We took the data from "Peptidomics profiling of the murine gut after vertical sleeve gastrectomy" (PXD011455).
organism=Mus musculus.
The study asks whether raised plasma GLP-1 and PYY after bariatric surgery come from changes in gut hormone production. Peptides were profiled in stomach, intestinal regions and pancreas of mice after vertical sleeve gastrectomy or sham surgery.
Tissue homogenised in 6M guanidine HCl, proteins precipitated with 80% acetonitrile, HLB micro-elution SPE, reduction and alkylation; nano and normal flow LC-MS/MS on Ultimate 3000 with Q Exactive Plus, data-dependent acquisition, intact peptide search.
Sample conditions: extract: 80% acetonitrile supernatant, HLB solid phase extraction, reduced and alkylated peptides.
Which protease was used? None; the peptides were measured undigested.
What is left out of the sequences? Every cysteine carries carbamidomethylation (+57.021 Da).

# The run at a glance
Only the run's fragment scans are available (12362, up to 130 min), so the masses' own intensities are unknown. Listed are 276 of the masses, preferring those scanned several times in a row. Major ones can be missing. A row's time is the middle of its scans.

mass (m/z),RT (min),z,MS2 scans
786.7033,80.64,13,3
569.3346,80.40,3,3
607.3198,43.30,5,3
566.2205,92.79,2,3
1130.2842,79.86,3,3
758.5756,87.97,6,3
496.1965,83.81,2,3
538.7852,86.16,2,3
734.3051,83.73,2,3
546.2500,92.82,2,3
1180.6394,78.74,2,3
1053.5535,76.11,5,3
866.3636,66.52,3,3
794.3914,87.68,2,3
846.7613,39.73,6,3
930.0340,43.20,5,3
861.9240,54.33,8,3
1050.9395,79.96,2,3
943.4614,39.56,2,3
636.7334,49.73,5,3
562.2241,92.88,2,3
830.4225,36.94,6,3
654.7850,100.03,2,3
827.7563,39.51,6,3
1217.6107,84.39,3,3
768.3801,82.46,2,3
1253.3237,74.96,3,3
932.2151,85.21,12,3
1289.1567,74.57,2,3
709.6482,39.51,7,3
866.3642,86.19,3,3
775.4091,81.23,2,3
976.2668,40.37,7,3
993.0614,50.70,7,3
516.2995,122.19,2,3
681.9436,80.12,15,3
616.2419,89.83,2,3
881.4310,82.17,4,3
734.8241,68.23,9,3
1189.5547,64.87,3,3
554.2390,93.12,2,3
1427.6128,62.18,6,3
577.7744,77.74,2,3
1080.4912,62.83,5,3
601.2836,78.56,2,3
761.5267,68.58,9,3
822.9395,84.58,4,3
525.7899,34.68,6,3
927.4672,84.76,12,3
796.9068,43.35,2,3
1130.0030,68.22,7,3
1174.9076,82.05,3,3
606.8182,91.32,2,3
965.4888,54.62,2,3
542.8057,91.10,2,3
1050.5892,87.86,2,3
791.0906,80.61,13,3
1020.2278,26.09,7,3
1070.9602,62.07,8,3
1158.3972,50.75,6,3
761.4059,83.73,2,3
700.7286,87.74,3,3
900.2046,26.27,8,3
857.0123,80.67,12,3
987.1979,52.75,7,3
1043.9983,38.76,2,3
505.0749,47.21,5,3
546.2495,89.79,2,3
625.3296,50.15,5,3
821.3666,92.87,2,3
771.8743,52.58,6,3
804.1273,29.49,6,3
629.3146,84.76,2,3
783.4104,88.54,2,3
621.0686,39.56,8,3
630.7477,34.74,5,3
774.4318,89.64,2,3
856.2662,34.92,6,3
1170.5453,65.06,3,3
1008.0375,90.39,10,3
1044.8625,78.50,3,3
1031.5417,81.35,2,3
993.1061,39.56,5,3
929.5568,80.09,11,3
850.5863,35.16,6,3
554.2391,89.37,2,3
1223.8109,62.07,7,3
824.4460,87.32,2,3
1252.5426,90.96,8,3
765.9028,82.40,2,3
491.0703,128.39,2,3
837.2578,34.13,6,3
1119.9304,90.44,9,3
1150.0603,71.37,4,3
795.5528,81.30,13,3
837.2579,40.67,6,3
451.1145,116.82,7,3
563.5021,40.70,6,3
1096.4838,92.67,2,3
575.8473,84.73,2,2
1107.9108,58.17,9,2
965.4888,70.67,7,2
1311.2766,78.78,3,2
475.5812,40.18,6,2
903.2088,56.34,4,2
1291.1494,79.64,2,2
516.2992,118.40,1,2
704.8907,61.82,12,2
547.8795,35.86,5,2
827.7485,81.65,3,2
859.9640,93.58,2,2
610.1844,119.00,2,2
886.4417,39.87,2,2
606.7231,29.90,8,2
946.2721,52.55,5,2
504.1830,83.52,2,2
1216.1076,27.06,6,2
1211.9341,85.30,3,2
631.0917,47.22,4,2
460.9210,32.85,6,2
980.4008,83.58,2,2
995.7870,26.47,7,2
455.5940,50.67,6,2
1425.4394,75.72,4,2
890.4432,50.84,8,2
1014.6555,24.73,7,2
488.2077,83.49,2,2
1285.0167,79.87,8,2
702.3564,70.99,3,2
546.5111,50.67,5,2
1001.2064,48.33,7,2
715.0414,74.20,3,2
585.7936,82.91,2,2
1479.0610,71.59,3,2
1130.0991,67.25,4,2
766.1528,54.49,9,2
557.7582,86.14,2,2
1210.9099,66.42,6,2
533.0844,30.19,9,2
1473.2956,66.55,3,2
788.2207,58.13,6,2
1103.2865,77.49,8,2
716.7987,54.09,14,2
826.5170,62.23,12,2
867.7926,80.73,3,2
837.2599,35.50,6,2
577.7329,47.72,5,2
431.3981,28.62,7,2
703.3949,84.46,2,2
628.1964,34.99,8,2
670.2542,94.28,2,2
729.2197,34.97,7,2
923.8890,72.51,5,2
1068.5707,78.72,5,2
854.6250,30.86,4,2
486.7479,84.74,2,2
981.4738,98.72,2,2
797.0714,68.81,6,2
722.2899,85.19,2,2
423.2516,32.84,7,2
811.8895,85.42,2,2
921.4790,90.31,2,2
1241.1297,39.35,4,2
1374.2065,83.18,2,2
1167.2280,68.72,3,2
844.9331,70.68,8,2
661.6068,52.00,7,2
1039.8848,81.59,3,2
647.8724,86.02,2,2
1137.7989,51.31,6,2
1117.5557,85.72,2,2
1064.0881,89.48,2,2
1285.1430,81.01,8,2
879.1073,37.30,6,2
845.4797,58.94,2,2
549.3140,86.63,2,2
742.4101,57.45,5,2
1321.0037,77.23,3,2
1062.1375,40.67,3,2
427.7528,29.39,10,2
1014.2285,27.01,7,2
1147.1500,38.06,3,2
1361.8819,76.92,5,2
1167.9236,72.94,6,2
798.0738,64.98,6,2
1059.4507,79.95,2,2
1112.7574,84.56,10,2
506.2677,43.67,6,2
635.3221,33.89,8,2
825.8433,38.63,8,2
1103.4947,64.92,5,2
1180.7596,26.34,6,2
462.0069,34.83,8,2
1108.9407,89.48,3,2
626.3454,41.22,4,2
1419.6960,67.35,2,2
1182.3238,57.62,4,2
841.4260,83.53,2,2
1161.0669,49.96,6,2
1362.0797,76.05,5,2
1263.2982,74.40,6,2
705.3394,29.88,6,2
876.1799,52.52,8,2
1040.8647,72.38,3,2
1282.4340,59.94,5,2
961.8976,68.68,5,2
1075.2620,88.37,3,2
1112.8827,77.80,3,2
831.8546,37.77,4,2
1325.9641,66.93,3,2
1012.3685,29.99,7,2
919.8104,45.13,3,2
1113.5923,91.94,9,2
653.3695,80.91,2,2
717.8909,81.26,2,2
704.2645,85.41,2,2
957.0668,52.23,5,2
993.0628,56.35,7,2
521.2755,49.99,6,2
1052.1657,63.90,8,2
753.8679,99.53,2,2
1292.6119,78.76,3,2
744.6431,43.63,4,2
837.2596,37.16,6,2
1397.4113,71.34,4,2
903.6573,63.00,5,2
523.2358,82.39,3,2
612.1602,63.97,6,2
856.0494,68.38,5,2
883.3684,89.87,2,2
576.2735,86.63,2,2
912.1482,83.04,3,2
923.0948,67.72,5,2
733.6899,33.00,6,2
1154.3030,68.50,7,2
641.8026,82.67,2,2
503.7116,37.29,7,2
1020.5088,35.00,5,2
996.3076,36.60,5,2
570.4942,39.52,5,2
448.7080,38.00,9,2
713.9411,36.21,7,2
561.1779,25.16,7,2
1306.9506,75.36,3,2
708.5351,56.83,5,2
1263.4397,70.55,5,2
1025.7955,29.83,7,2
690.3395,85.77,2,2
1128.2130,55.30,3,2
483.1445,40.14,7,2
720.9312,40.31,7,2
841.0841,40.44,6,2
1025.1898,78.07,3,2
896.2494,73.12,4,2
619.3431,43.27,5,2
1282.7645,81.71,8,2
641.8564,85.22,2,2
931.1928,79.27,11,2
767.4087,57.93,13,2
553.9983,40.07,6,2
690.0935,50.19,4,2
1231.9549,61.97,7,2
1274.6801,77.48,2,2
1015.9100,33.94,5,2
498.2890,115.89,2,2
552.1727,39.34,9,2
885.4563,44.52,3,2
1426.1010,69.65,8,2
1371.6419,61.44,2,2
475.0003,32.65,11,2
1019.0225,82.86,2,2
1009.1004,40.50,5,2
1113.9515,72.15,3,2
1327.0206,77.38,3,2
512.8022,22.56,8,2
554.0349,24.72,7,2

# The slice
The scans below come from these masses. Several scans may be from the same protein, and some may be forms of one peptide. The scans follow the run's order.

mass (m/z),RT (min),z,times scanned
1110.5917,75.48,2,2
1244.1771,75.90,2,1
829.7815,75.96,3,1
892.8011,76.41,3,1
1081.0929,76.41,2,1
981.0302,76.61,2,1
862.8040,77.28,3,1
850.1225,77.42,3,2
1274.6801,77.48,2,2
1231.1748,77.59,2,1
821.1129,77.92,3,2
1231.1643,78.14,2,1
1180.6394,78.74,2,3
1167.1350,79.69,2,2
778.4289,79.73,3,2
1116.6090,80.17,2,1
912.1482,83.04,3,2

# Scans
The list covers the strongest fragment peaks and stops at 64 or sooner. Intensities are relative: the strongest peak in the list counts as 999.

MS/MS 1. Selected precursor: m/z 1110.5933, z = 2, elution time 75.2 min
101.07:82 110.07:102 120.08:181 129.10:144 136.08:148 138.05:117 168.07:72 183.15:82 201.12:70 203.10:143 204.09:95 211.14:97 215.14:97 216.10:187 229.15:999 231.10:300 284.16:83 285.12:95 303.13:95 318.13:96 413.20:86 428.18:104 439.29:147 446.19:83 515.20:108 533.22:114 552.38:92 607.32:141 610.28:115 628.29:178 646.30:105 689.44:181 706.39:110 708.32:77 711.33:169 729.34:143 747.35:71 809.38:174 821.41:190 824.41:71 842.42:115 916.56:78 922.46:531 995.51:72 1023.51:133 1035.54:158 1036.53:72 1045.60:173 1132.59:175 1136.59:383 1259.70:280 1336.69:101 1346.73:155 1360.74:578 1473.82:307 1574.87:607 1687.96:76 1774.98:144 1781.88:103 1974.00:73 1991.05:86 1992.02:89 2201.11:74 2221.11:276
Plausible peptides:
- TESQSLTLTDVENLHLPLPL	99%
From: Beta-casein (CSN2, P02666, Bos taurus), a common contaminant
Fragment annotation:
mz,ion
229.15,y2
439.29,y4
552.38,y5
689.44,y6
916.56,y8
1045.60,y9
1259.70,y11
1360.74,y12
1473.82,y13
1574.87,y14
1687.96,y15
1774.98,y16
231.10,b2
318.13,b3
446.19,b4
533.22,b5
646.30,b6
747.35,b7
1781.88,b16
1992.02,b18
211.14,y2-H2O
428.18,b4-H2O
515.20,b5-H2O
628.29,b6-H2O
729.34,b7-H2O
842.42,b8-H2O
1974.00,b18-H2O
1036.53,b19-NH3(2+)
203.10,a2
201.12,int SL
215.14,int LT
216.10,int SQ
285.12,int SQS-H2O
303.13,int SQS
101.07,imm(Q)
110.07,imm(H)

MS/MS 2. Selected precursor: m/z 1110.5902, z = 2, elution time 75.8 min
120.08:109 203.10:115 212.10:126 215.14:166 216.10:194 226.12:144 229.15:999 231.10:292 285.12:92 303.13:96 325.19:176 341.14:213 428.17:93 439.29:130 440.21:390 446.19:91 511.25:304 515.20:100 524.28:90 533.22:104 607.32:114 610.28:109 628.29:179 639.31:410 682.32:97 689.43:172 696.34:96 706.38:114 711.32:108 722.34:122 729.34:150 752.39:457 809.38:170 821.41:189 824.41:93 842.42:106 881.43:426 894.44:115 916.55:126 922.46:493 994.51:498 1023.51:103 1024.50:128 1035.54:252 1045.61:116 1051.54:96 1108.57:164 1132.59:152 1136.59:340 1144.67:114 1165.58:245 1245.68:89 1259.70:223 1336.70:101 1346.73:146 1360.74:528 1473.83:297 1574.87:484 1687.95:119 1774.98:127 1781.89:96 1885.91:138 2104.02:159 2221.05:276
Same precursor as scan 1. The peaks in common include that scan's y6, y9, y11, y12, y13, y14, y15 and y16.
Plausible peptides:
- TESQSLTLTDVENLHLPLPL	99%
From: Beta-casein (CSN2, P02666, Bos taurus), a common contaminant
Fragment annotation:
mz,ion
229.15,y2
439.29,y4
689.43,y6
1045.61,y9
1144.67,y10
1259.70,y11
1360.74,y12
1473.83,y13
1574.87,y14
1687.95,y15
1774.98,y16
231.10,b2
446.19,b4
533.22,b5
1781.89,b16
428.17,b4-H2O
628.29,b6-H2O
729.34,b7-H2O
842.42,b8-H2O
203.10,a2
285.12,int SQS-H2O
303.13,int SQS

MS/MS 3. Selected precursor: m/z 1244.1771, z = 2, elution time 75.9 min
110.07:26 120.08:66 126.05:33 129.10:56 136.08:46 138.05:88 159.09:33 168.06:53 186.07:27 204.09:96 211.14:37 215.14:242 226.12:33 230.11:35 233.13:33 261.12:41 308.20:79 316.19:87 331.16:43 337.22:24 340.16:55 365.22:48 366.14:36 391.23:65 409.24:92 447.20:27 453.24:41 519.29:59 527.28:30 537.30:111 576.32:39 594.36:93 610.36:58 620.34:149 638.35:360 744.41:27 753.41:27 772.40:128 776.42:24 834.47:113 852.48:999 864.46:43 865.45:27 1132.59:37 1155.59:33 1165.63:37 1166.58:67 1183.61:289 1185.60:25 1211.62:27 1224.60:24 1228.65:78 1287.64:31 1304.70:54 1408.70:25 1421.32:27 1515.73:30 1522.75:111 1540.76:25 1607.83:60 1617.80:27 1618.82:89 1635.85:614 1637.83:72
Plausible peptides:
- YPFPGPIPNSLPQNIPPLTQTPV	90%
From: Beta-casein (CSN2, P02666, Bos taurus), a common contaminant
Fragment annotation:
mz,ion
215.14,y2
316.19,y3
852.48,y8
1304.70,y12
261.12,b2
772.40,b7
1183.61,b11
1408.70,b13
1522.75,b14
1635.85,b15
527.28,y5-H2O
834.47,y8-H2O
1166.58,b11-NH3
1618.82,b15-NH3
233.13,a2
744.41,a7
211.14,int PI
226.12,int PQ
230.11,int TQ
308.20,int PIP
331.16,int TQT
340.16,int PQN
365.22,int PGPI
409.24,int PPLT
453.24,int LPQN
537.30,int PPLTQ
576.32,int PGPIPN
638.35,int PPLTQT
120.08,imm(F)
136.08,imm(Y)

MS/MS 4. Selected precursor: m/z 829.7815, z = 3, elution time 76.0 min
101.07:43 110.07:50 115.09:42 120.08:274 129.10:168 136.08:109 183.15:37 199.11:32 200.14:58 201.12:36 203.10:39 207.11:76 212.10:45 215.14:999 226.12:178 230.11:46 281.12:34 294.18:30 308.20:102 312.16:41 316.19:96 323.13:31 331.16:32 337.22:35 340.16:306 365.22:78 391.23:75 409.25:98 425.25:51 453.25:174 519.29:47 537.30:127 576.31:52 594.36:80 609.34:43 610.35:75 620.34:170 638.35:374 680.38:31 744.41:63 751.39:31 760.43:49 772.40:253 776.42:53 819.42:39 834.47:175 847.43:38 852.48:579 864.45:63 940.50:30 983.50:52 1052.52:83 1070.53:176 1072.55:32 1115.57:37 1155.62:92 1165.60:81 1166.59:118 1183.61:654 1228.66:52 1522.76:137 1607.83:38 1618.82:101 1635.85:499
The same neutral mass as scan 3, at another charge and at about the same time. Recurring here: scan 3's b7, b11, b14, b15, y2, y3 and y8.
Plausible peptides:
- YPFPGPIPNSLPQNIPPLTQTPV	90%
From: Beta-casein (CSN2, P02666, Bos taurus), a common contaminant
Fragment annotation:
mz,ion
215.14,y2
316.19,y3
852.48,y8
772.40,b7
983.50,b9
1070.53,b10
1183.61,b11
1522.76,b14
1635.85,b15
834.47,y8-H2O
1052.52,b10-H2O
1165.60,b11-H2O
1166.59,b11-NH3
1618.82,b15-NH3
744.41,a7
1155.62,a11
199.11,int TP
201.12,int SL
212.10,int PN
226.12,int PQ
230.11,int TQ
308.20,int PIP
331.16,int TQT
340.16,int PQN
365.22,int PGPI
409.25,int PPLT
453.25,int LPQN
537.30,int PPLTQ
576.31,int PGPIPN
609.34,int PFPGPI
638.35,int PPLTQT
101.07,imm(Q)
120.08,imm(F)
136.08,imm(Y)

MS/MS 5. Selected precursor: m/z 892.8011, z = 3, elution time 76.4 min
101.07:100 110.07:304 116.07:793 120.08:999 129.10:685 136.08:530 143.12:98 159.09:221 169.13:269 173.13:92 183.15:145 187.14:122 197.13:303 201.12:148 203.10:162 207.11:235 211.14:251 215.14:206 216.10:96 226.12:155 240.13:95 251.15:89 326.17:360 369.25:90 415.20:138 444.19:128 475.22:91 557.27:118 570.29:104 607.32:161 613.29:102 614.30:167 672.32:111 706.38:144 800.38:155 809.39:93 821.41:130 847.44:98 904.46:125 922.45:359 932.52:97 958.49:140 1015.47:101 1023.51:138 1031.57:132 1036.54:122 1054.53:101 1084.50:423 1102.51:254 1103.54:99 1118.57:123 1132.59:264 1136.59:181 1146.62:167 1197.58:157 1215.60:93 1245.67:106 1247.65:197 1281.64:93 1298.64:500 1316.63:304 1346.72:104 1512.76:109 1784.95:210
Plausible peptides:
- PVEPFTESQSLTLTDVENLHLPLP	99%
From: Beta-casein (CSN2, P02666, Bos taurus), a common contaminant
Fragment annotation:
mz,ion
116.07,y1
932.52,y8
1146.62,y10
1247.65,y11
197.13,b2
326.17,b3
570.29,b5
800.38,b7
1015.47,b9
1102.51,b10
1215.60,b11
1316.63,b12
211.14,y2-H2O
1118.57,y20-H2O(2+)
1281.64,y23-NH3(2+)
1084.50,b10-H2O
1197.58,b11-H2O
1298.64,b12-H2O
1512.76,b14-H2O
169.13,a2
173.13,int SL-CO
187.14,int LT-CO
201.12,int SL
215.14,int LT
216.10,int SQ
251.15,int LH
110.07,imm(H)
120.08,imm(F)

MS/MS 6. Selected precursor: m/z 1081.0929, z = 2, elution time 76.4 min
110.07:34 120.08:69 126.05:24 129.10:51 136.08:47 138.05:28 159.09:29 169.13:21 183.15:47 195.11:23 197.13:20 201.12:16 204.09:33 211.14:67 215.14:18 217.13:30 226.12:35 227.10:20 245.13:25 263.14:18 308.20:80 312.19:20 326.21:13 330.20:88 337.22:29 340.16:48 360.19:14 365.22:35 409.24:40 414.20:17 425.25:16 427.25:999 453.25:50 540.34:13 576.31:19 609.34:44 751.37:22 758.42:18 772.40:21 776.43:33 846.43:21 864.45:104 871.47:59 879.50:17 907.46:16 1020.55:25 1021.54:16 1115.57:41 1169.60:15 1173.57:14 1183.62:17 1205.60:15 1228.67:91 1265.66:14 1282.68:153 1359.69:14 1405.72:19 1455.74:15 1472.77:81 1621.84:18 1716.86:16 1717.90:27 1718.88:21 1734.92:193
Plausible peptides:
- VYPFPGPIPNSLPQNIPPLT	90%
From: Beta-casein (CSN2, P02666, Bos taurus), a common contaminant
Fragment annotation:
mz,ion
330.20,y3
427.25,y4
540.34,y5
879.50,y8
263.14,b2
360.19,b3
871.47,b8
1169.60,b11
1282.68,b12
1621.84,b15
1734.92,b16
215.14,y2-H2O
312.19,y3-H2O
409.24,y4-H2O
245.13,b2-H2O
1265.66,b12-NH3
1717.90,b16-NH3
183.15,int PI-CO
195.11,int PP
201.12,int SL
211.14,int PI
226.12,int PQ
308.20,int PIP
340.16,int PQN
365.22,int PGPI
453.25,int LPQN
576.31,int PGPIPN
609.34,int PFPGPI
120.08,imm(F)
136.08,imm(Y)

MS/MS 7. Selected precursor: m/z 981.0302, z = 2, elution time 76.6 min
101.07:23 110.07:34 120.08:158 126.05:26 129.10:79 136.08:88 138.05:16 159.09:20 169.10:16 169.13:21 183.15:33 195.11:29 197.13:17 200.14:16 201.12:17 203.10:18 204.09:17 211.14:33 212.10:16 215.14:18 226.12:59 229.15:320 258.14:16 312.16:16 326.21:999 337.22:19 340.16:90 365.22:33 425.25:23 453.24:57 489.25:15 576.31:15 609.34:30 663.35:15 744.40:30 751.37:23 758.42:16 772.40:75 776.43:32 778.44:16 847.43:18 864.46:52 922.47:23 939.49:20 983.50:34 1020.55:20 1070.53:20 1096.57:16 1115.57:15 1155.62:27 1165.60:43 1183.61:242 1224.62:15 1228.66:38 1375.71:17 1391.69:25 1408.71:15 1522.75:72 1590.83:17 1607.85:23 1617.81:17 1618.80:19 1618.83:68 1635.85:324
Against scan 4, the neutral mass is about 526.28 Da lighter. Recurring here: scan 4's b7, b9, b10, b11, b14 and b15. Moved by the same mass: scan 4's y8 to 326.21 (y3 here).
Plausible peptides:
- YPFPGPIPNSLPQNIPPL	90%
From: Beta-casein (CSN2, P02666, Bos taurus), a common contaminant
Fragment annotation:
mz,ion
229.15,y2
326.21,y3
772.40,b7
983.50,b9
1070.53,b10
1183.61,b11
1408.71,b13
1522.75,b14
1635.85,b15
211.14,y2-H2O
1165.60,b11-H2O
1391.69,b13-NH3
1618.83,b15-NH3
744.40,a7
1155.62,a11
1607.85,a15
195.11,int PP
201.12,int SL
212.10,int PN
226.12,int PQ
340.16,int PQN
365.22,int PGPI
453.24,int LPQN
576.31,int PGPIPN
609.34,int PFPGPI
101.07,imm(Q)
120.08,imm(F)
136.08,imm(Y)

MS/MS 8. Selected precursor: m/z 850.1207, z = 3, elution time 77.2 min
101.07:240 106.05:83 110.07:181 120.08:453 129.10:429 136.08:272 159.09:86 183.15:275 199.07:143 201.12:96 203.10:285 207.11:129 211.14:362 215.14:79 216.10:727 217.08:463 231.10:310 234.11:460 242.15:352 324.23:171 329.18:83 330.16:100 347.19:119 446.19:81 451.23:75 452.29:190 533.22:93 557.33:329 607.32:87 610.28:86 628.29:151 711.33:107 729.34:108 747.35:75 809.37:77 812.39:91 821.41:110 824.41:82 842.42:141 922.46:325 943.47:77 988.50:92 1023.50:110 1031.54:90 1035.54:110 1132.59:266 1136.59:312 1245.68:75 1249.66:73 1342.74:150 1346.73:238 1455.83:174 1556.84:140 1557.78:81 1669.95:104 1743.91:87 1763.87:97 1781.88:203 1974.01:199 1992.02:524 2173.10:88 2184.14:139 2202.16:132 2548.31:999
Compared with scan 1, the neutral mass is about 328.17 Da heavier. Shared peaks include scan 1's b2, b4, b5, b7, b16 and b18. Shifted by that mass: scan 1's y2 to 557.33 (y5 here).
Plausible peptides:
- TESQSLTLTDVENLHLPLPLLQS	90%
From: Beta-casein (CSN2, P02666, Bos taurus), a common contaminant
Fragment annotation:
mz,ion
106.05,y1
234.11,y2
347.19,y3
557.33,y5
231.10,b2
446.19,b4
533.22,b5
747.35,b7
1781.88,b16
1992.02,b18
2202.16,b20
216.10,y2-H2O
217.08,y2-NH3
329.18,y3-H2O
330.16,y3-NH3
1455.83,y13-NH3
628.29,b6-H2O
729.34,b7-H2O
842.42,b8-H2O
943.47,b9-H2O
1763.87,b16-H2O
1974.01,b18-H2O
2184.14,b20-H2O
203.10,a2
183.15,int LP-CO
201.12,int SL
211.14,int LP
215.14,int LT
242.15,int LQ
324.23,int LPL
452.29,int PLLQ
110.07,imm(H)

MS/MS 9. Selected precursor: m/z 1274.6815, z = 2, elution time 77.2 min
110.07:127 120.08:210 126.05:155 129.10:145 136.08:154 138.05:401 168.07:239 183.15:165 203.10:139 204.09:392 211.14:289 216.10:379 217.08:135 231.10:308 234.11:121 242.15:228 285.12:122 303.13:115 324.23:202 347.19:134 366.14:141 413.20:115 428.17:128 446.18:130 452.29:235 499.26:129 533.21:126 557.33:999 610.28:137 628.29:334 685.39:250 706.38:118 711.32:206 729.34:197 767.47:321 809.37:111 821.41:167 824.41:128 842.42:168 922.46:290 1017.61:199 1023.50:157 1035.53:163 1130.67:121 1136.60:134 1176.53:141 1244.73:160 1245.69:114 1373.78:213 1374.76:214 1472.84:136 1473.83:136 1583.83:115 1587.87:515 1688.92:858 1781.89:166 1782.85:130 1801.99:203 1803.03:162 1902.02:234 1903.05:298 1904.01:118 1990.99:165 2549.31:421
The same neutral mass as scan 8, at another charge and at about the same time. Shared peaks include that scan's b2, b4, b5, b16, y2, y3 and y5.
Plausible peptides:
- TESQSLTLTDVENLHLPLPLLQS	99%
From: Beta-casein (CSN2, P02666, Bos taurus), a common contaminant
Fragment annotation:
mz,ion
234.11,y2
347.19,y3
557.33,y5
767.47,y7
1017.61,y9
1130.67,y10
1244.73,y11
1373.78,y12
1472.84,y13
1587.87,y14
1688.92,y15
1801.99,y16
1903.05,y17
231.10,b2
446.18,b4
533.21,b5
1781.89,b16
216.10,y2-H2O
217.08,y2-NH3
428.17,b4-H2O
628.29,b6-H2O
729.34,b7-H2O
842.42,b8-H2O
203.10,a2
183.15,int LP-CO
211.14,int LP
242.15,int LQ
285.12,int SQS-H2O
303.13,int SQS
324.23,int LPL
452.29,int PLLQ
110.07,imm(H)

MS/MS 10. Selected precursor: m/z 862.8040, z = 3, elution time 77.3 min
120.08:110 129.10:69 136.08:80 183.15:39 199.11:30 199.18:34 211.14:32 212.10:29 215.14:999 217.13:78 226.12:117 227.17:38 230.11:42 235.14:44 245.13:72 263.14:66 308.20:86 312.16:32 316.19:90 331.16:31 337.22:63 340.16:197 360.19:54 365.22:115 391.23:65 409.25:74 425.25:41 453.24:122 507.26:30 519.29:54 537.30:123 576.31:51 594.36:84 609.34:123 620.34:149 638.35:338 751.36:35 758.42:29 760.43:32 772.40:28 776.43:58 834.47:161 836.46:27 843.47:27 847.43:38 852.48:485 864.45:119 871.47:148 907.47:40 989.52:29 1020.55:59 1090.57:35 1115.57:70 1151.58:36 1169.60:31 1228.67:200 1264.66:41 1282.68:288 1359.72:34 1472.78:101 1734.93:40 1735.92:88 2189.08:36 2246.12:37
Relative to scan 3, this peptide measures about 99.05 Da heavier. The peaks in common include scan 3's y2, y3 and y8. Moved by the same mass: that scan's b7 to 871.47 (b8 here), b11 to 1282.68 (b12 here), b15 to 1734.93 (b16 here).
Plausible peptides:
- VYPFPGPIPNSLPQNIPPLTQTPV	90%
From: Beta-casein (CSN2, P02666, Bos taurus), a common contaminant
Fragment annotation:
mz,ion
215.14,y2
316.19,y3
852.48,y8
263.14,b2
360.19,b3
507.26,b4
871.47,b8
1169.60,b11
1282.68,b12
1734.93,b16
834.47,y8-H2O
245.13,b2-H2O
1151.58,b11-H2O
1264.66,b12-H2O
235.14,a2
843.47,a8
183.15,int PI-CO
199.11,int TP
211.14,int PI
212.10,int PN
226.12,int PQ
230.11,int TQ
308.20,int PIP
331.16,int TQT
340.16,int PQN
365.22,int PGPI
409.25,int PPLT
453.24,int LPQN
537.30,int PPLTQ
576.31,int PGPIPN
609.34,int PFPGPI
638.35,int PPLTQT
120.08,imm(F)
136.08,imm(Y)

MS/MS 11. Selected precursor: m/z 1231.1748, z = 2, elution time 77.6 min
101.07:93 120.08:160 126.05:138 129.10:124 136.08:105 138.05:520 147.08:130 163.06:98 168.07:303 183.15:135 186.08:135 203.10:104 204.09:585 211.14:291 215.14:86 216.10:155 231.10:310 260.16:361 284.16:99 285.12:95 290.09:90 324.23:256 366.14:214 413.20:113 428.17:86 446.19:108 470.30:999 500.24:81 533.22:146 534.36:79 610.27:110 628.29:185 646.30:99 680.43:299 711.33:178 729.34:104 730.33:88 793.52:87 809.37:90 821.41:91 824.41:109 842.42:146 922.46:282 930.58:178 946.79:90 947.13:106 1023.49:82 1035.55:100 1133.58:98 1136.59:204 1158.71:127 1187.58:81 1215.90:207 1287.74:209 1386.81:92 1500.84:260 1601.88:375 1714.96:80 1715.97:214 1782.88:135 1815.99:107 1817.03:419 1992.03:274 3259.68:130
Against scan 8, this peptide measures about 87.01 Da lighter. Recurring here: that scan's b2, b4, b5 and b18.
Plausible peptides:
- TESQSLTLTDVENLHLPLPLLQ	90%
From: Beta-casein (CSN2, P02666, Bos taurus), a common contaminant
Fragment annotation:
mz,ion
147.08,y1
260.16,y2
470.30,y4
680.43,y6
793.52,y7
930.58,y8
1500.84,y13
1601.88,y14
1714.96,y15
1815.99,y16
231.10,b2
446.19,b4
533.22,b5
646.30,b6
1992.03,b18
428.17,b4-H2O
628.29,b6-H2O
729.34,b7-H2O
730.33,b7-NH3
842.42,b8-H2O
203.10,a2
324.23,int LPL
534.36,int PLPLL
101.07,imm(Q)

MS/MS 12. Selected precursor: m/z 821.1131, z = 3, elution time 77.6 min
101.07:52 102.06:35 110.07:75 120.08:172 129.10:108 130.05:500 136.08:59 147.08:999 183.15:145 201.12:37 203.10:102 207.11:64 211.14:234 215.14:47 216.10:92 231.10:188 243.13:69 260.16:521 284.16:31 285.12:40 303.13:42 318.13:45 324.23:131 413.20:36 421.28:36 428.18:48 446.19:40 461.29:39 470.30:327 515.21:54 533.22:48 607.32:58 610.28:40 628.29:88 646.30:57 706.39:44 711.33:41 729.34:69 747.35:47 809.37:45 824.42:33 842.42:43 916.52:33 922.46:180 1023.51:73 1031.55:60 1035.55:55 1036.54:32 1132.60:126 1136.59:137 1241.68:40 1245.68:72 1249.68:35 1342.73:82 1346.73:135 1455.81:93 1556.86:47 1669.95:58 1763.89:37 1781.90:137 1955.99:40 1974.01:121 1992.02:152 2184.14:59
Same neutral mass as scan 11, in a different charge state and at about the same time. Recurring here: scan 11's b2, b4, b5, b6, b18, y1, y2 and y4.
Plausible peptides:
- TESQSLTLTDVENLHLPLPLLQ	90%
From: Beta-casein (CSN2, P02666, Bos taurus), a common contaminant
Fragment annotation:
mz,ion
147.08,y1
260.16,y2
470.30,y4
231.10,b2
318.13,b3
446.19,b4
533.22,b5
646.30,b6
747.35,b7
1992.02,b18
130.05,y1-NH3
243.13,y2-NH3
428.18,b4-H2O
515.21,b5-H2O
628.29,b6-H2O
729.34,b7-H2O
842.42,b8-H2O
1763.89,b16-H2O
1974.01,b18-H2O
1036.54,b19-NH3(2+)
2184.14,b20-H2O
203.10,a2
183.15,int LP-CO
201.12,int SL
211.14,int LP
215.14,int LT
216.10,int SQ
285.12,int SQS-H2O
303.13,int SQS
324.23,int LPL
421.28,int LPLP
461.29,int LHLP
102.06,imm(E)
110.07,imm(H)

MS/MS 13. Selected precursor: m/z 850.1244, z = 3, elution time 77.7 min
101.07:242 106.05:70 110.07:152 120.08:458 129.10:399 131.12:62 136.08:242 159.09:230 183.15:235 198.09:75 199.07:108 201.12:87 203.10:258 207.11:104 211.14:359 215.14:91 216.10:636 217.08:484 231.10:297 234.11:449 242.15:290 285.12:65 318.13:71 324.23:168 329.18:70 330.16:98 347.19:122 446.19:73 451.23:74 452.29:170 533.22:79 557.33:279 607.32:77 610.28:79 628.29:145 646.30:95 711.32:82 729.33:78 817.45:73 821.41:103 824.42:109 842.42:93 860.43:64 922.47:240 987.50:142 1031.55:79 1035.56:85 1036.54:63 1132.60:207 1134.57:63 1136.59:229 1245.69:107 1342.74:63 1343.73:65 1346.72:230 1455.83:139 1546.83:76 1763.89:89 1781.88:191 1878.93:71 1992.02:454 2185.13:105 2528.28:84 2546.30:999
Same neutral mass as scan 9, in a different charge state and at about the same time. Recurring here: scan 9's b2, b4, b5, b16, y2, y3 and y5.
Plausible peptides:
- TESQSLTLTDVENLHLPLPLLQS	99%
From: Beta-casein (CSN2, P02666, Bos taurus), a common contaminant
Fragment annotation:
mz,ion
106.05,y1
234.11,y2
347.19,y3
557.33,y5
231.10,b2
318.13,b3
446.19,b4
533.22,b5
646.30,b6
860.43,b8
1781.88,b16
1878.93,b17
1992.02,b18
216.10,y2-H2O
217.08,y2-NH3
329.18,y3-H2O
330.16,y3-NH3
1455.83,y13-NH3
628.29,b6-H2O
729.33,b7-H2O
842.42,b8-H2O
1763.89,b16-H2O
987.50,b18-H2O(2+)
2185.13,b20-NH3
203.10,a2
183.15,int LP-CO
201.12,int SL
211.14,int LP
215.14,int LT
242.15,int LQ
324.23,int LPL
452.29,int PLLQ
101.07,imm(Q)
110.07,imm(H)

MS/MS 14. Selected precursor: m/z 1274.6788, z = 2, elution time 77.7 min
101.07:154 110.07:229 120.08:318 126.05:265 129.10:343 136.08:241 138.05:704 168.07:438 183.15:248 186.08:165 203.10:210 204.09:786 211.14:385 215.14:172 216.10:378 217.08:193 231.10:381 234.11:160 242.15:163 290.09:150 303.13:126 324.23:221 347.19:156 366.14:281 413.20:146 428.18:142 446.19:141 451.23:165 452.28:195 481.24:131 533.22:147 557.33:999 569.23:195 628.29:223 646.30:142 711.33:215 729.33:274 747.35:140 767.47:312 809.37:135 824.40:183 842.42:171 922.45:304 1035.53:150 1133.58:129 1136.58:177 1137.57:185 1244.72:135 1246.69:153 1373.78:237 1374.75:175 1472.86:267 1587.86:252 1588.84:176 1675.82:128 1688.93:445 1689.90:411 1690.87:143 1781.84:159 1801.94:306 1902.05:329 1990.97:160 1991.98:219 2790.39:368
The same neutral mass as scan 8, in a different charge state. Recurring here: that scan's b2, b4, b5, b7, y2, y3 and y5.
Plausible peptides:
- TESQSLTLTDVENLHLPLPLLQS	99%
From: Beta-casein (CSN2, P02666, Bos taurus), a common contaminant
Fragment annotation:
mz,ion
234.11,y2
347.19,y3
557.33,y5
767.47,y7
1244.72,y11
1373.78,y12
1472.86,y13
1587.86,y14
1688.93,y15
231.10,b2
446.19,b4
533.22,b5
646.30,b6
747.35,b7
216.10,y2-H2O
217.08,y2-NH3
428.18,b4-H2O
628.29,b6-H2O
729.33,b7-H2O
842.42,b8-H2O
203.10,a2
303.13,int SQS
324.23,int LPL
452.28,int PLLQ
101.07,imm(Q)
110.07,imm(H)

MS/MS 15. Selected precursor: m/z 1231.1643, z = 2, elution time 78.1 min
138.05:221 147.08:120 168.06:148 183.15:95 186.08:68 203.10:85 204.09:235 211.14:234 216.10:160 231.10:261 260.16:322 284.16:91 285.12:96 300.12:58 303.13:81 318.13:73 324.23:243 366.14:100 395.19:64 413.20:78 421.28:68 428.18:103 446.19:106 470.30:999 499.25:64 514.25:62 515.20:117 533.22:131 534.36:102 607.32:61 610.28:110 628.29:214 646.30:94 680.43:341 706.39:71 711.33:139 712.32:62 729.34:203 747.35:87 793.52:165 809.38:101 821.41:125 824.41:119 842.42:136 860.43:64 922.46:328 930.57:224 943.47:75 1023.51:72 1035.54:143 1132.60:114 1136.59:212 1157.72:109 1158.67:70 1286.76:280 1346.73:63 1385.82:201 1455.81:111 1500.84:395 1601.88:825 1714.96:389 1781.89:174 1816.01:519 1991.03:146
The same neutral mass as scan 12, in a different charge state. Shared peaks include scan 12's b3, b4, b5, b6, b7, y1, y2 and y4.
Plausible peptides:
- TESQSLTLTDVENLHLPLPLLQ	99%
From: Beta-casein (CSN2, P02666, Bos taurus), a common contaminant
Fragment annotation:
mz,ion
147.08,y1
260.16,y2
470.30,y4
680.43,y6
793.52,y7
930.57,y8
1286.76,y11
1385.82,y12
1500.84,y13
1601.88,y14
1714.96,y15
1816.01,y16
231.10,b2
318.13,b3
446.19,b4
533.22,b5
646.30,b6
747.35,b7
860.43,b8
1781.89,b16
300.12,b3-H2O
428.18,b4-H2O
515.20,b5-H2O
628.29,b6-H2O
729.34,b7-H2O
842.42,b8-H2O
943.47,b9-H2O
203.10,a2
183.15,int LP-CO
211.14,int LP
216.10,int SQ
285.12,int SQS-H2O
303.13,int SQS
324.23,int LPL
421.28,int LPLP
534.36,int PLPLL

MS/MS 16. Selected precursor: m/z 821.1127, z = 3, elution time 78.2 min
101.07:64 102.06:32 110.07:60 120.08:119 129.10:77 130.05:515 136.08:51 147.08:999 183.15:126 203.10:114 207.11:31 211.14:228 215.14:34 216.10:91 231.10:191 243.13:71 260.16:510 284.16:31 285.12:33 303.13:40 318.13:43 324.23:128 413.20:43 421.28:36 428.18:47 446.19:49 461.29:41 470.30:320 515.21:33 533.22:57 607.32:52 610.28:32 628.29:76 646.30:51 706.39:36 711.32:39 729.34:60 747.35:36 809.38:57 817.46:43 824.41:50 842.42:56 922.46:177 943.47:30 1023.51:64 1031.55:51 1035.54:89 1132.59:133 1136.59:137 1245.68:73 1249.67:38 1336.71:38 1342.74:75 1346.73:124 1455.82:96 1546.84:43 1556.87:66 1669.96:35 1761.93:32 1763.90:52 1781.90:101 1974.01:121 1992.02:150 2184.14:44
The same precursor as scan 12. Shared peaks include that scan's b4, b5, b6, b7, b18, y1, y2 and y4.
Plausible peptides:
- TESQSLTLTDVENLHLPLPLLQ	90%
From: Beta-casein (CSN2, P02666, Bos taurus), a common contaminant
Fragment annotation:
mz,ion
147.08,y1
260.16,y2
470.30,y4
231.10,b2
318.13,b3
446.19,b4
533.22,b5
646.30,b6
747.35,b7
1781.90,b16
1992.02,b18
130.05,y1-NH3
243.13,y2-NH3
428.18,b4-H2O
515.21,b5-H2O
628.29,b6-H2O
729.34,b7-H2O
842.42,b8-H2O
943.47,b9-H2O
1763.90,b16-H2O
1974.01,b18-H2O
2184.14,b20-H2O
203.10,a2
183.15,int LP-CO
211.14,int LP
215.14,int LT
216.10,int SQ
285.12,int SQS-H2O
303.13,int SQS
324.23,int LPL
421.28,int LPLP
461.29,int LHLP
102.06,imm(E)
110.07,imm(H)

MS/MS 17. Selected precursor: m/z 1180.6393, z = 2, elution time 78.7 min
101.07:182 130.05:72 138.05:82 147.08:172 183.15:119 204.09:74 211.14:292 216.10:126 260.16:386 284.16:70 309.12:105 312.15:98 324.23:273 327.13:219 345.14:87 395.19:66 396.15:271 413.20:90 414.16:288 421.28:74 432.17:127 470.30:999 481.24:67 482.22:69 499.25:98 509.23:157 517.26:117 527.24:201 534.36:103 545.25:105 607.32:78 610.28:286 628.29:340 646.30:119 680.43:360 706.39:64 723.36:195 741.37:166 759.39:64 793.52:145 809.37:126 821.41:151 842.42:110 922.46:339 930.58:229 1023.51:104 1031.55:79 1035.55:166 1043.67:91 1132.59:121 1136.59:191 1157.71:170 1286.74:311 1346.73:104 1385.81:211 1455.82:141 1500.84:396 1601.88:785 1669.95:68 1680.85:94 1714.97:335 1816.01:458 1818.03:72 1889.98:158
Compared with scan 15, the neutral mass is about 101.05 Da lighter. Recurring here: that scan's y7, y8, y11, y12, y13, y14, y15 and y16. Shifted by that mass: scan 15's b4 to 345.14 (b3 here), b5 to 432.17 (b4 here), b6 to 545.25 (b5 here), b7 to 646.30 (b6 here), b8 to 759.39 (b7 here).
Plausible peptides:
- ESQSLTLTDVENLHLPLPLLQ	99%
From: Beta-casein (CSN2, P02666, Bos taurus), a common contaminant
Fragment annotation:
mz,ion
147.08,y1
260.16,y2
470.30,y4
680.43,y6
793.52,y7
930.58,y8
1043.67,y9
1157.71,y10
1286.74,y11
1385.81,y12
1500.84,y13
1601.88,y14
1714.97,y15
1816.01,y16
345.14,b3
432.17,b4
545.25,b5
646.30,b6
759.39,b7
1680.85,b15
130.05,y1-NH3
327.13,b3-H2O
414.16,b4-H2O
527.24,b5-H2O
628.29,b6-H2O
741.37,b7-H2O
842.42,b8-H2O
517.26,a5
183.15,int LP-CO
211.14,int LP
216.10,int SQ
324.23,int LPL
421.28,int LPLP
534.36,int PLPLL
101.07,imm(Q)

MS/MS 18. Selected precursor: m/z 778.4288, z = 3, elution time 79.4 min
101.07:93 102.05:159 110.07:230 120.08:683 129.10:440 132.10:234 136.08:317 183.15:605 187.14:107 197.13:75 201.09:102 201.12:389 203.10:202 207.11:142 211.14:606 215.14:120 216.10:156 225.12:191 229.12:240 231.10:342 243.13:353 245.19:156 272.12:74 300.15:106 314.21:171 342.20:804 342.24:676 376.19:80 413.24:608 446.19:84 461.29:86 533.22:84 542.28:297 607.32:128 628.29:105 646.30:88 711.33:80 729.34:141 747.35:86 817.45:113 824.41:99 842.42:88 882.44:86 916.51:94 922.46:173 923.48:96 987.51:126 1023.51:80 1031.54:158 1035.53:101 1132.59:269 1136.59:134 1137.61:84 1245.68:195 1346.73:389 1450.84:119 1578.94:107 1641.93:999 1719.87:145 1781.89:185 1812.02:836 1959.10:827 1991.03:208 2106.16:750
Against scan 1, the neutral mass is about 113.09 Da heavier. The peaks in common include scan 1's b2, b4, b5, b6, b7 and b16. Shifted by that mass: scan 1's y2 to 342.24 (y3 here).
Plausible peptides:
- TESQSLTLTDVENLHLPLPLL	90%
From: Beta-casein (CSN2, P02666, Bos taurus), a common contaminant
Fragment annotation:
mz,ion
132.10,y1
245.19,y2
342.24,y3
231.10,b2
446.19,b4
533.22,b5
646.30,b6
747.35,b7
1781.89,b16
628.29,b6-H2O
729.34,b7-H2O
842.42,b8-H2O
882.44,b16-H2O(2+)
987.51,b18-H2O(2+)
203.10,a2
102.05,imm(E)
110.07,imm(H)

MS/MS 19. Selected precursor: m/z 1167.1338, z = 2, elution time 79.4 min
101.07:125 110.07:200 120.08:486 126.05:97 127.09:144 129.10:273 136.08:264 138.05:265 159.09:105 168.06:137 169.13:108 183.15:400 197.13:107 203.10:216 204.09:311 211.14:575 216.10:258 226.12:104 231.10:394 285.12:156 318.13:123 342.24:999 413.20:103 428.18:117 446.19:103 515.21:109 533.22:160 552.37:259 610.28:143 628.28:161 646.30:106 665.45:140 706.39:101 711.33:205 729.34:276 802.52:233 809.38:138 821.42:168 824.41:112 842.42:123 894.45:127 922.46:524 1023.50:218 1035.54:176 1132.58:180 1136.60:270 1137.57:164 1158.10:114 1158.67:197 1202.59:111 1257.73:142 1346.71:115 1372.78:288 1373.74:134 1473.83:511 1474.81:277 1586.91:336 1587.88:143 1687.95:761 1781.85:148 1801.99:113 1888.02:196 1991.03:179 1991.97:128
The same neutral mass as scan 18, in a different charge state and at about the same time. Recurring here: that scan's b2, b4, b5, b6 and y3.
Plausible peptides:
- TESQSLTLTDVENLHLPLPLL	99%
From: Beta-casein (CSN2, P02666, Bos taurus), a common contaminant
Fragment annotation:
mz,ion
342.24,y3
552.37,y5
665.45,y6
802.52,y7
1158.67,y10
1257.73,y11
1372.78,y12
1473.83,y13
1586.91,y14
1687.95,y15
231.10,b2
318.13,b3
446.19,b4
533.22,b5
646.30,b6
1781.85,b16
428.18,b4-H2O
515.21,b5-H2O
628.28,b6-H2O
729.34,b7-H2O
842.42,b8-H2O
203.10,a2
1158.10,p-H2O(2+)
183.15,int LP-CO
211.14,int LP
216.10,int SQ
101.07,imm(Q)
110.07,imm(H)

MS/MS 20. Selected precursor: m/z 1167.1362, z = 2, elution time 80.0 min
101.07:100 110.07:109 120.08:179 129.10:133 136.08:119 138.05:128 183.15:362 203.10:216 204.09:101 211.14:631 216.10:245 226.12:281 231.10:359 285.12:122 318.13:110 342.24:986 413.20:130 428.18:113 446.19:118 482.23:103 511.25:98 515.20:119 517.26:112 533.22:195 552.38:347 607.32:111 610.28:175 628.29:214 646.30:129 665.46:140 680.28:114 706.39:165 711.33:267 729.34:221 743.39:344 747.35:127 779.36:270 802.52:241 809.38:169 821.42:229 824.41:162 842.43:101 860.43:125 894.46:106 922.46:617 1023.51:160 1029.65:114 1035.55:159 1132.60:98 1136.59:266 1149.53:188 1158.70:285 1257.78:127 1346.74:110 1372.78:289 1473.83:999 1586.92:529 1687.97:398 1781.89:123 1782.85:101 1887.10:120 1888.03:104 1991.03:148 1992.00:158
Same precursor as scan 19. Recurring here: that scan's y3, y5, y6, y7, y12, y13, y14 and y15.
Plausible peptides:
- TESQSLTLTDVENLHLPLPLL	99%
From: Beta-casein (CSN2, P02666, Bos taurus), a common contaminant
Fragment annotation:
mz,ion
342.24,y3
552.38,y5
665.46,y6
802.52,y7
1029.65,y9
1372.78,y12
1473.83,y13
1586.92,y14
1687.97,y15
231.10,b2
318.13,b3
446.19,b4
533.22,b5
646.30,b6
747.35,b7
860.43,b8
1781.89,b16
428.18,b4-H2O
515.20,b5-H2O
628.29,b6-H2O
729.34,b7-H2O
842.43,b8-H2O
203.10,a2
183.15,int LP-CO
211.14,int LP
216.10,int SQ
101.07,imm(Q)
110.07,imm(H)

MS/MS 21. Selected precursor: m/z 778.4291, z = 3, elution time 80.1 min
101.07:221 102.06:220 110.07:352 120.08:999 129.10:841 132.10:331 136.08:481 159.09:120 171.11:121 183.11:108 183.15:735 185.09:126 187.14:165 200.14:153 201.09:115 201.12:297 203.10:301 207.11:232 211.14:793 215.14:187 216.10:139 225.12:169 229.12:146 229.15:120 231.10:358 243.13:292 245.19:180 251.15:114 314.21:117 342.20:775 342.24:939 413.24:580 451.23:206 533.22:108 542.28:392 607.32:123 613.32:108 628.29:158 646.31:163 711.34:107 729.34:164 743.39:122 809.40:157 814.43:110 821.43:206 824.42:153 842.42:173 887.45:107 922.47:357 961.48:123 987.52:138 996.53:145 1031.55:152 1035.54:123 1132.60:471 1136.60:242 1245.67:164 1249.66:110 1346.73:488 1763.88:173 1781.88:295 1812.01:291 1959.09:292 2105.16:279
The same precursor as scan 18. The peaks in common include that scan's b2, b5, b6, b16, y1, y2 and y3.
Plausible peptides:
- TESQSLTLTDVENLHLPLPLL	90%
From: Beta-casein (CSN2, P02666, Bos taurus), a common contaminant
Fragment annotation:
mz,ion
132.10,y1
245.19,y2
342.24,y3
231.10,b2
533.22,b5
646.31,b6
961.48,b9
1781.88,b16
996.53,b18(2+)
628.29,b6-H2O
729.34,b7-H2O
842.42,b8-H2O
1763.88,b16-H2O
987.52,b18-H2O(2+)
203.10,a2
101.07,imm(Q)
102.06,imm(E)
110.07,imm(H)

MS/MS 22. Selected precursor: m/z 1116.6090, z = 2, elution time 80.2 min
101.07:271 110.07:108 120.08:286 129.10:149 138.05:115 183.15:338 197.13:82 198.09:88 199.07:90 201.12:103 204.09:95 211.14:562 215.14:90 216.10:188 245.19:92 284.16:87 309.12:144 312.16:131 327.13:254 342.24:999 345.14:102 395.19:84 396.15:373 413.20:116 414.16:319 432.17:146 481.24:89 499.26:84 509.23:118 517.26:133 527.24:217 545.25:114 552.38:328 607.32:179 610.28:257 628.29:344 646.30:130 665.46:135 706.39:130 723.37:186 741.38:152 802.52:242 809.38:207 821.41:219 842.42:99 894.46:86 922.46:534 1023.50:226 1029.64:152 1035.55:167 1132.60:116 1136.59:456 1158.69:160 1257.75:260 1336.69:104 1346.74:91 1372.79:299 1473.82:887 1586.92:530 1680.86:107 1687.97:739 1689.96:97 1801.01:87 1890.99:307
Against scan 19, the neutral mass is about 101.05 Da lighter. Recurring here: scan 19's y6, y7, y10, y11, y12, y13, y14 and y15. Moved by the same mass: scan 19's b4 to 345.14 (b3 here), b5 to 432.17 (b4 here), b6 to 545.25 (b5 here).
Plausible peptides:
- ESQSLTLTDVENLHLPLPLL	99%
From: Beta-casein (CSN2, P02666, Bos taurus), a common contaminant
Fragment annotation:
mz,ion
245.19,y2
342.24,y3
552.38,y5
665.46,y6
802.52,y7
1029.64,y9
1158.69,y10
1257.75,y11
1372.79,y12
1473.82,y13
1586.92,y14
1687.97,y15
345.14,b3
432.17,b4
545.25,b5
646.30,b6
1680.86,b15
1890.99,b17
199.07,b2-H2O
327.13,b3-H2O
414.16,b4-H2O
527.24,b5-H2O
628.29,b6-H2O
741.38,b7-H2O
842.42,b8-H2O
517.26,a5
183.15,int LP-CO
197.13,int LT-H2O
198.09,int SQ-H2O
201.12,int SL
211.14,int LP
215.14,int LT
216.10,int SQ
101.07,imm(Q)
110.07,imm(H)

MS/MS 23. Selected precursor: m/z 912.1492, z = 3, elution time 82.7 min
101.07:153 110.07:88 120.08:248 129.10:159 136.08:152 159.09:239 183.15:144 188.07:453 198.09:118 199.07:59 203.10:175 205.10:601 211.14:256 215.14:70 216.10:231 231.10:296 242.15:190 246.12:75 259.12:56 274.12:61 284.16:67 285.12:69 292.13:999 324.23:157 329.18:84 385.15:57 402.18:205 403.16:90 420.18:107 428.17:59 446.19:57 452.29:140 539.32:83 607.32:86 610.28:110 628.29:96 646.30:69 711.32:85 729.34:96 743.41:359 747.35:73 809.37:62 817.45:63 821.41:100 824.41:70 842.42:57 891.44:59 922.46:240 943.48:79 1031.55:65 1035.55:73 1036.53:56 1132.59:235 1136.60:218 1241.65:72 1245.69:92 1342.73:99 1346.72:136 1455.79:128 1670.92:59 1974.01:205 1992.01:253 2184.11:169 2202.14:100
Compared with scan 13, this peptide measures about 186.07 Da heavier. Shared peaks include scan 13's b2, b4, b6 and b18. Shifted by that mass: scan 13's y1 to 292.13 (y2 here), y2 to 420.18 (y3 here), y5 to 743.41 (y6 here).
Plausible peptides:
- TESQSLTLTDVENLHLPLPLLQSW	90%
From: Beta-casein (CSN2, P02666, Bos taurus), a common contaminant
Fragment annotation:
mz,ion
205.10,y1
292.13,y2
420.18,y3
743.41,y6
231.10,b2
446.19,b4
646.30,b6
747.35,b7
891.44,b16(2+)
1992.01,b18
2202.14,b20
274.12,y2-H2O
402.18,y3-H2O
403.16,y3-NH3
1136.60,y20-NH3(2+)
428.17,b4-H2O
628.29,b6-H2O
729.34,b7-H2O
842.42,b8-H2O
943.48,b9-H2O
1974.01,b18-H2O
1036.53,b19-NH3(2+)
2184.11,b20-H2O
203.10,a2
183.15,int LP-CO
198.09,int SQ-H2O
211.14,int LP
215.14,int LT
216.10,int SQ
242.15,int LQ
324.23,int LPL
329.18,int QSL
452.29,int PLLQ
101.07,imm(Q)
110.07,imm(H)
159.09,imm(W)

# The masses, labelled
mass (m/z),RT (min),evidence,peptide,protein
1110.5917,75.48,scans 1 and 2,TESQSLTLTDVENLHLPLPL,"CSN2 of Bos taurus, a contaminant"
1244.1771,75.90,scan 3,YPFPGPIPNSLPQNIPPLTQTPV,"CSN2 of Bos taurus, a contaminant"
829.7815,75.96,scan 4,YPFPGPIPNSLPQNIPPLTQTPV,"CSN2 of Bos taurus, a contaminant"
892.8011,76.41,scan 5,PVEPFTESQSLTLTDVENLHLPLP,"CSN2 of Bos taurus, a contaminant"
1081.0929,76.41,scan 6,VYPFPGPIPNSLPQNIPPLT,"CSN2 of Bos taurus, a contaminant"
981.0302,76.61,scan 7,YPFPGPIPNSLPQNIPPL,"CSN2 of Bos taurus, a contaminant"
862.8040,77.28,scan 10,VYPFPGPIPNSLPQNIPPLTQTPV,"CSN2 of Bos taurus, a contaminant"
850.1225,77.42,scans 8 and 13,TESQSLTLTDVENLHLPLPLLQS,"CSN2 of Bos taurus, a contaminant"
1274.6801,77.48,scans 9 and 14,TESQSLTLTDVENLHLPLPLLQS,"CSN2 of Bos taurus, a contaminant"
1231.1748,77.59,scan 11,TESQSLTLTDVENLHLPLPLLQ,"CSN2 of Bos taurus, a contaminant"
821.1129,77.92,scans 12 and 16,TESQSLTLTDVENLHLPLPLLQ,"CSN2 of Bos taurus, a contaminant"
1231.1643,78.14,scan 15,TESQSLTLTDVENLHLPLPLLQ,"CSN2 of Bos taurus, a contaminant"
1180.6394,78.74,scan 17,ESQSLTLTDVENLHLPLPLLQ,"CSN2 of Bos taurus, a contaminant"
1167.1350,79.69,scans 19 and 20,TESQSLTLTDVENLHLPLPLL,"CSN2 of Bos taurus, a contaminant"
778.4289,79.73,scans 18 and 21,TESQSLTLTDVENLHLPLPLL,"CSN2 of Bos taurus, a contaminant"
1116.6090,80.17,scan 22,ESQSLTLTDVENLHLPLPLL,"CSN2 of Bos taurus, a contaminant"
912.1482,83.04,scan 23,TESQSLTLTDVENLHLPLPLLQSW,"CSN2 of Bos taurus, a contaminant"

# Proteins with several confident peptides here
- Scans 1, 2, 3, 4, 5, 6, 7, 8, 9, 10, 11, 12, 13, 14, 15, 16, 17, 18, 19, 20, 21, 22 and 23: 12 peptides of Beta-casein (CSN2, P02666, Bos taurus), a common contaminant. These scans cover residues 74-97 and 130-158 of its 224 residues.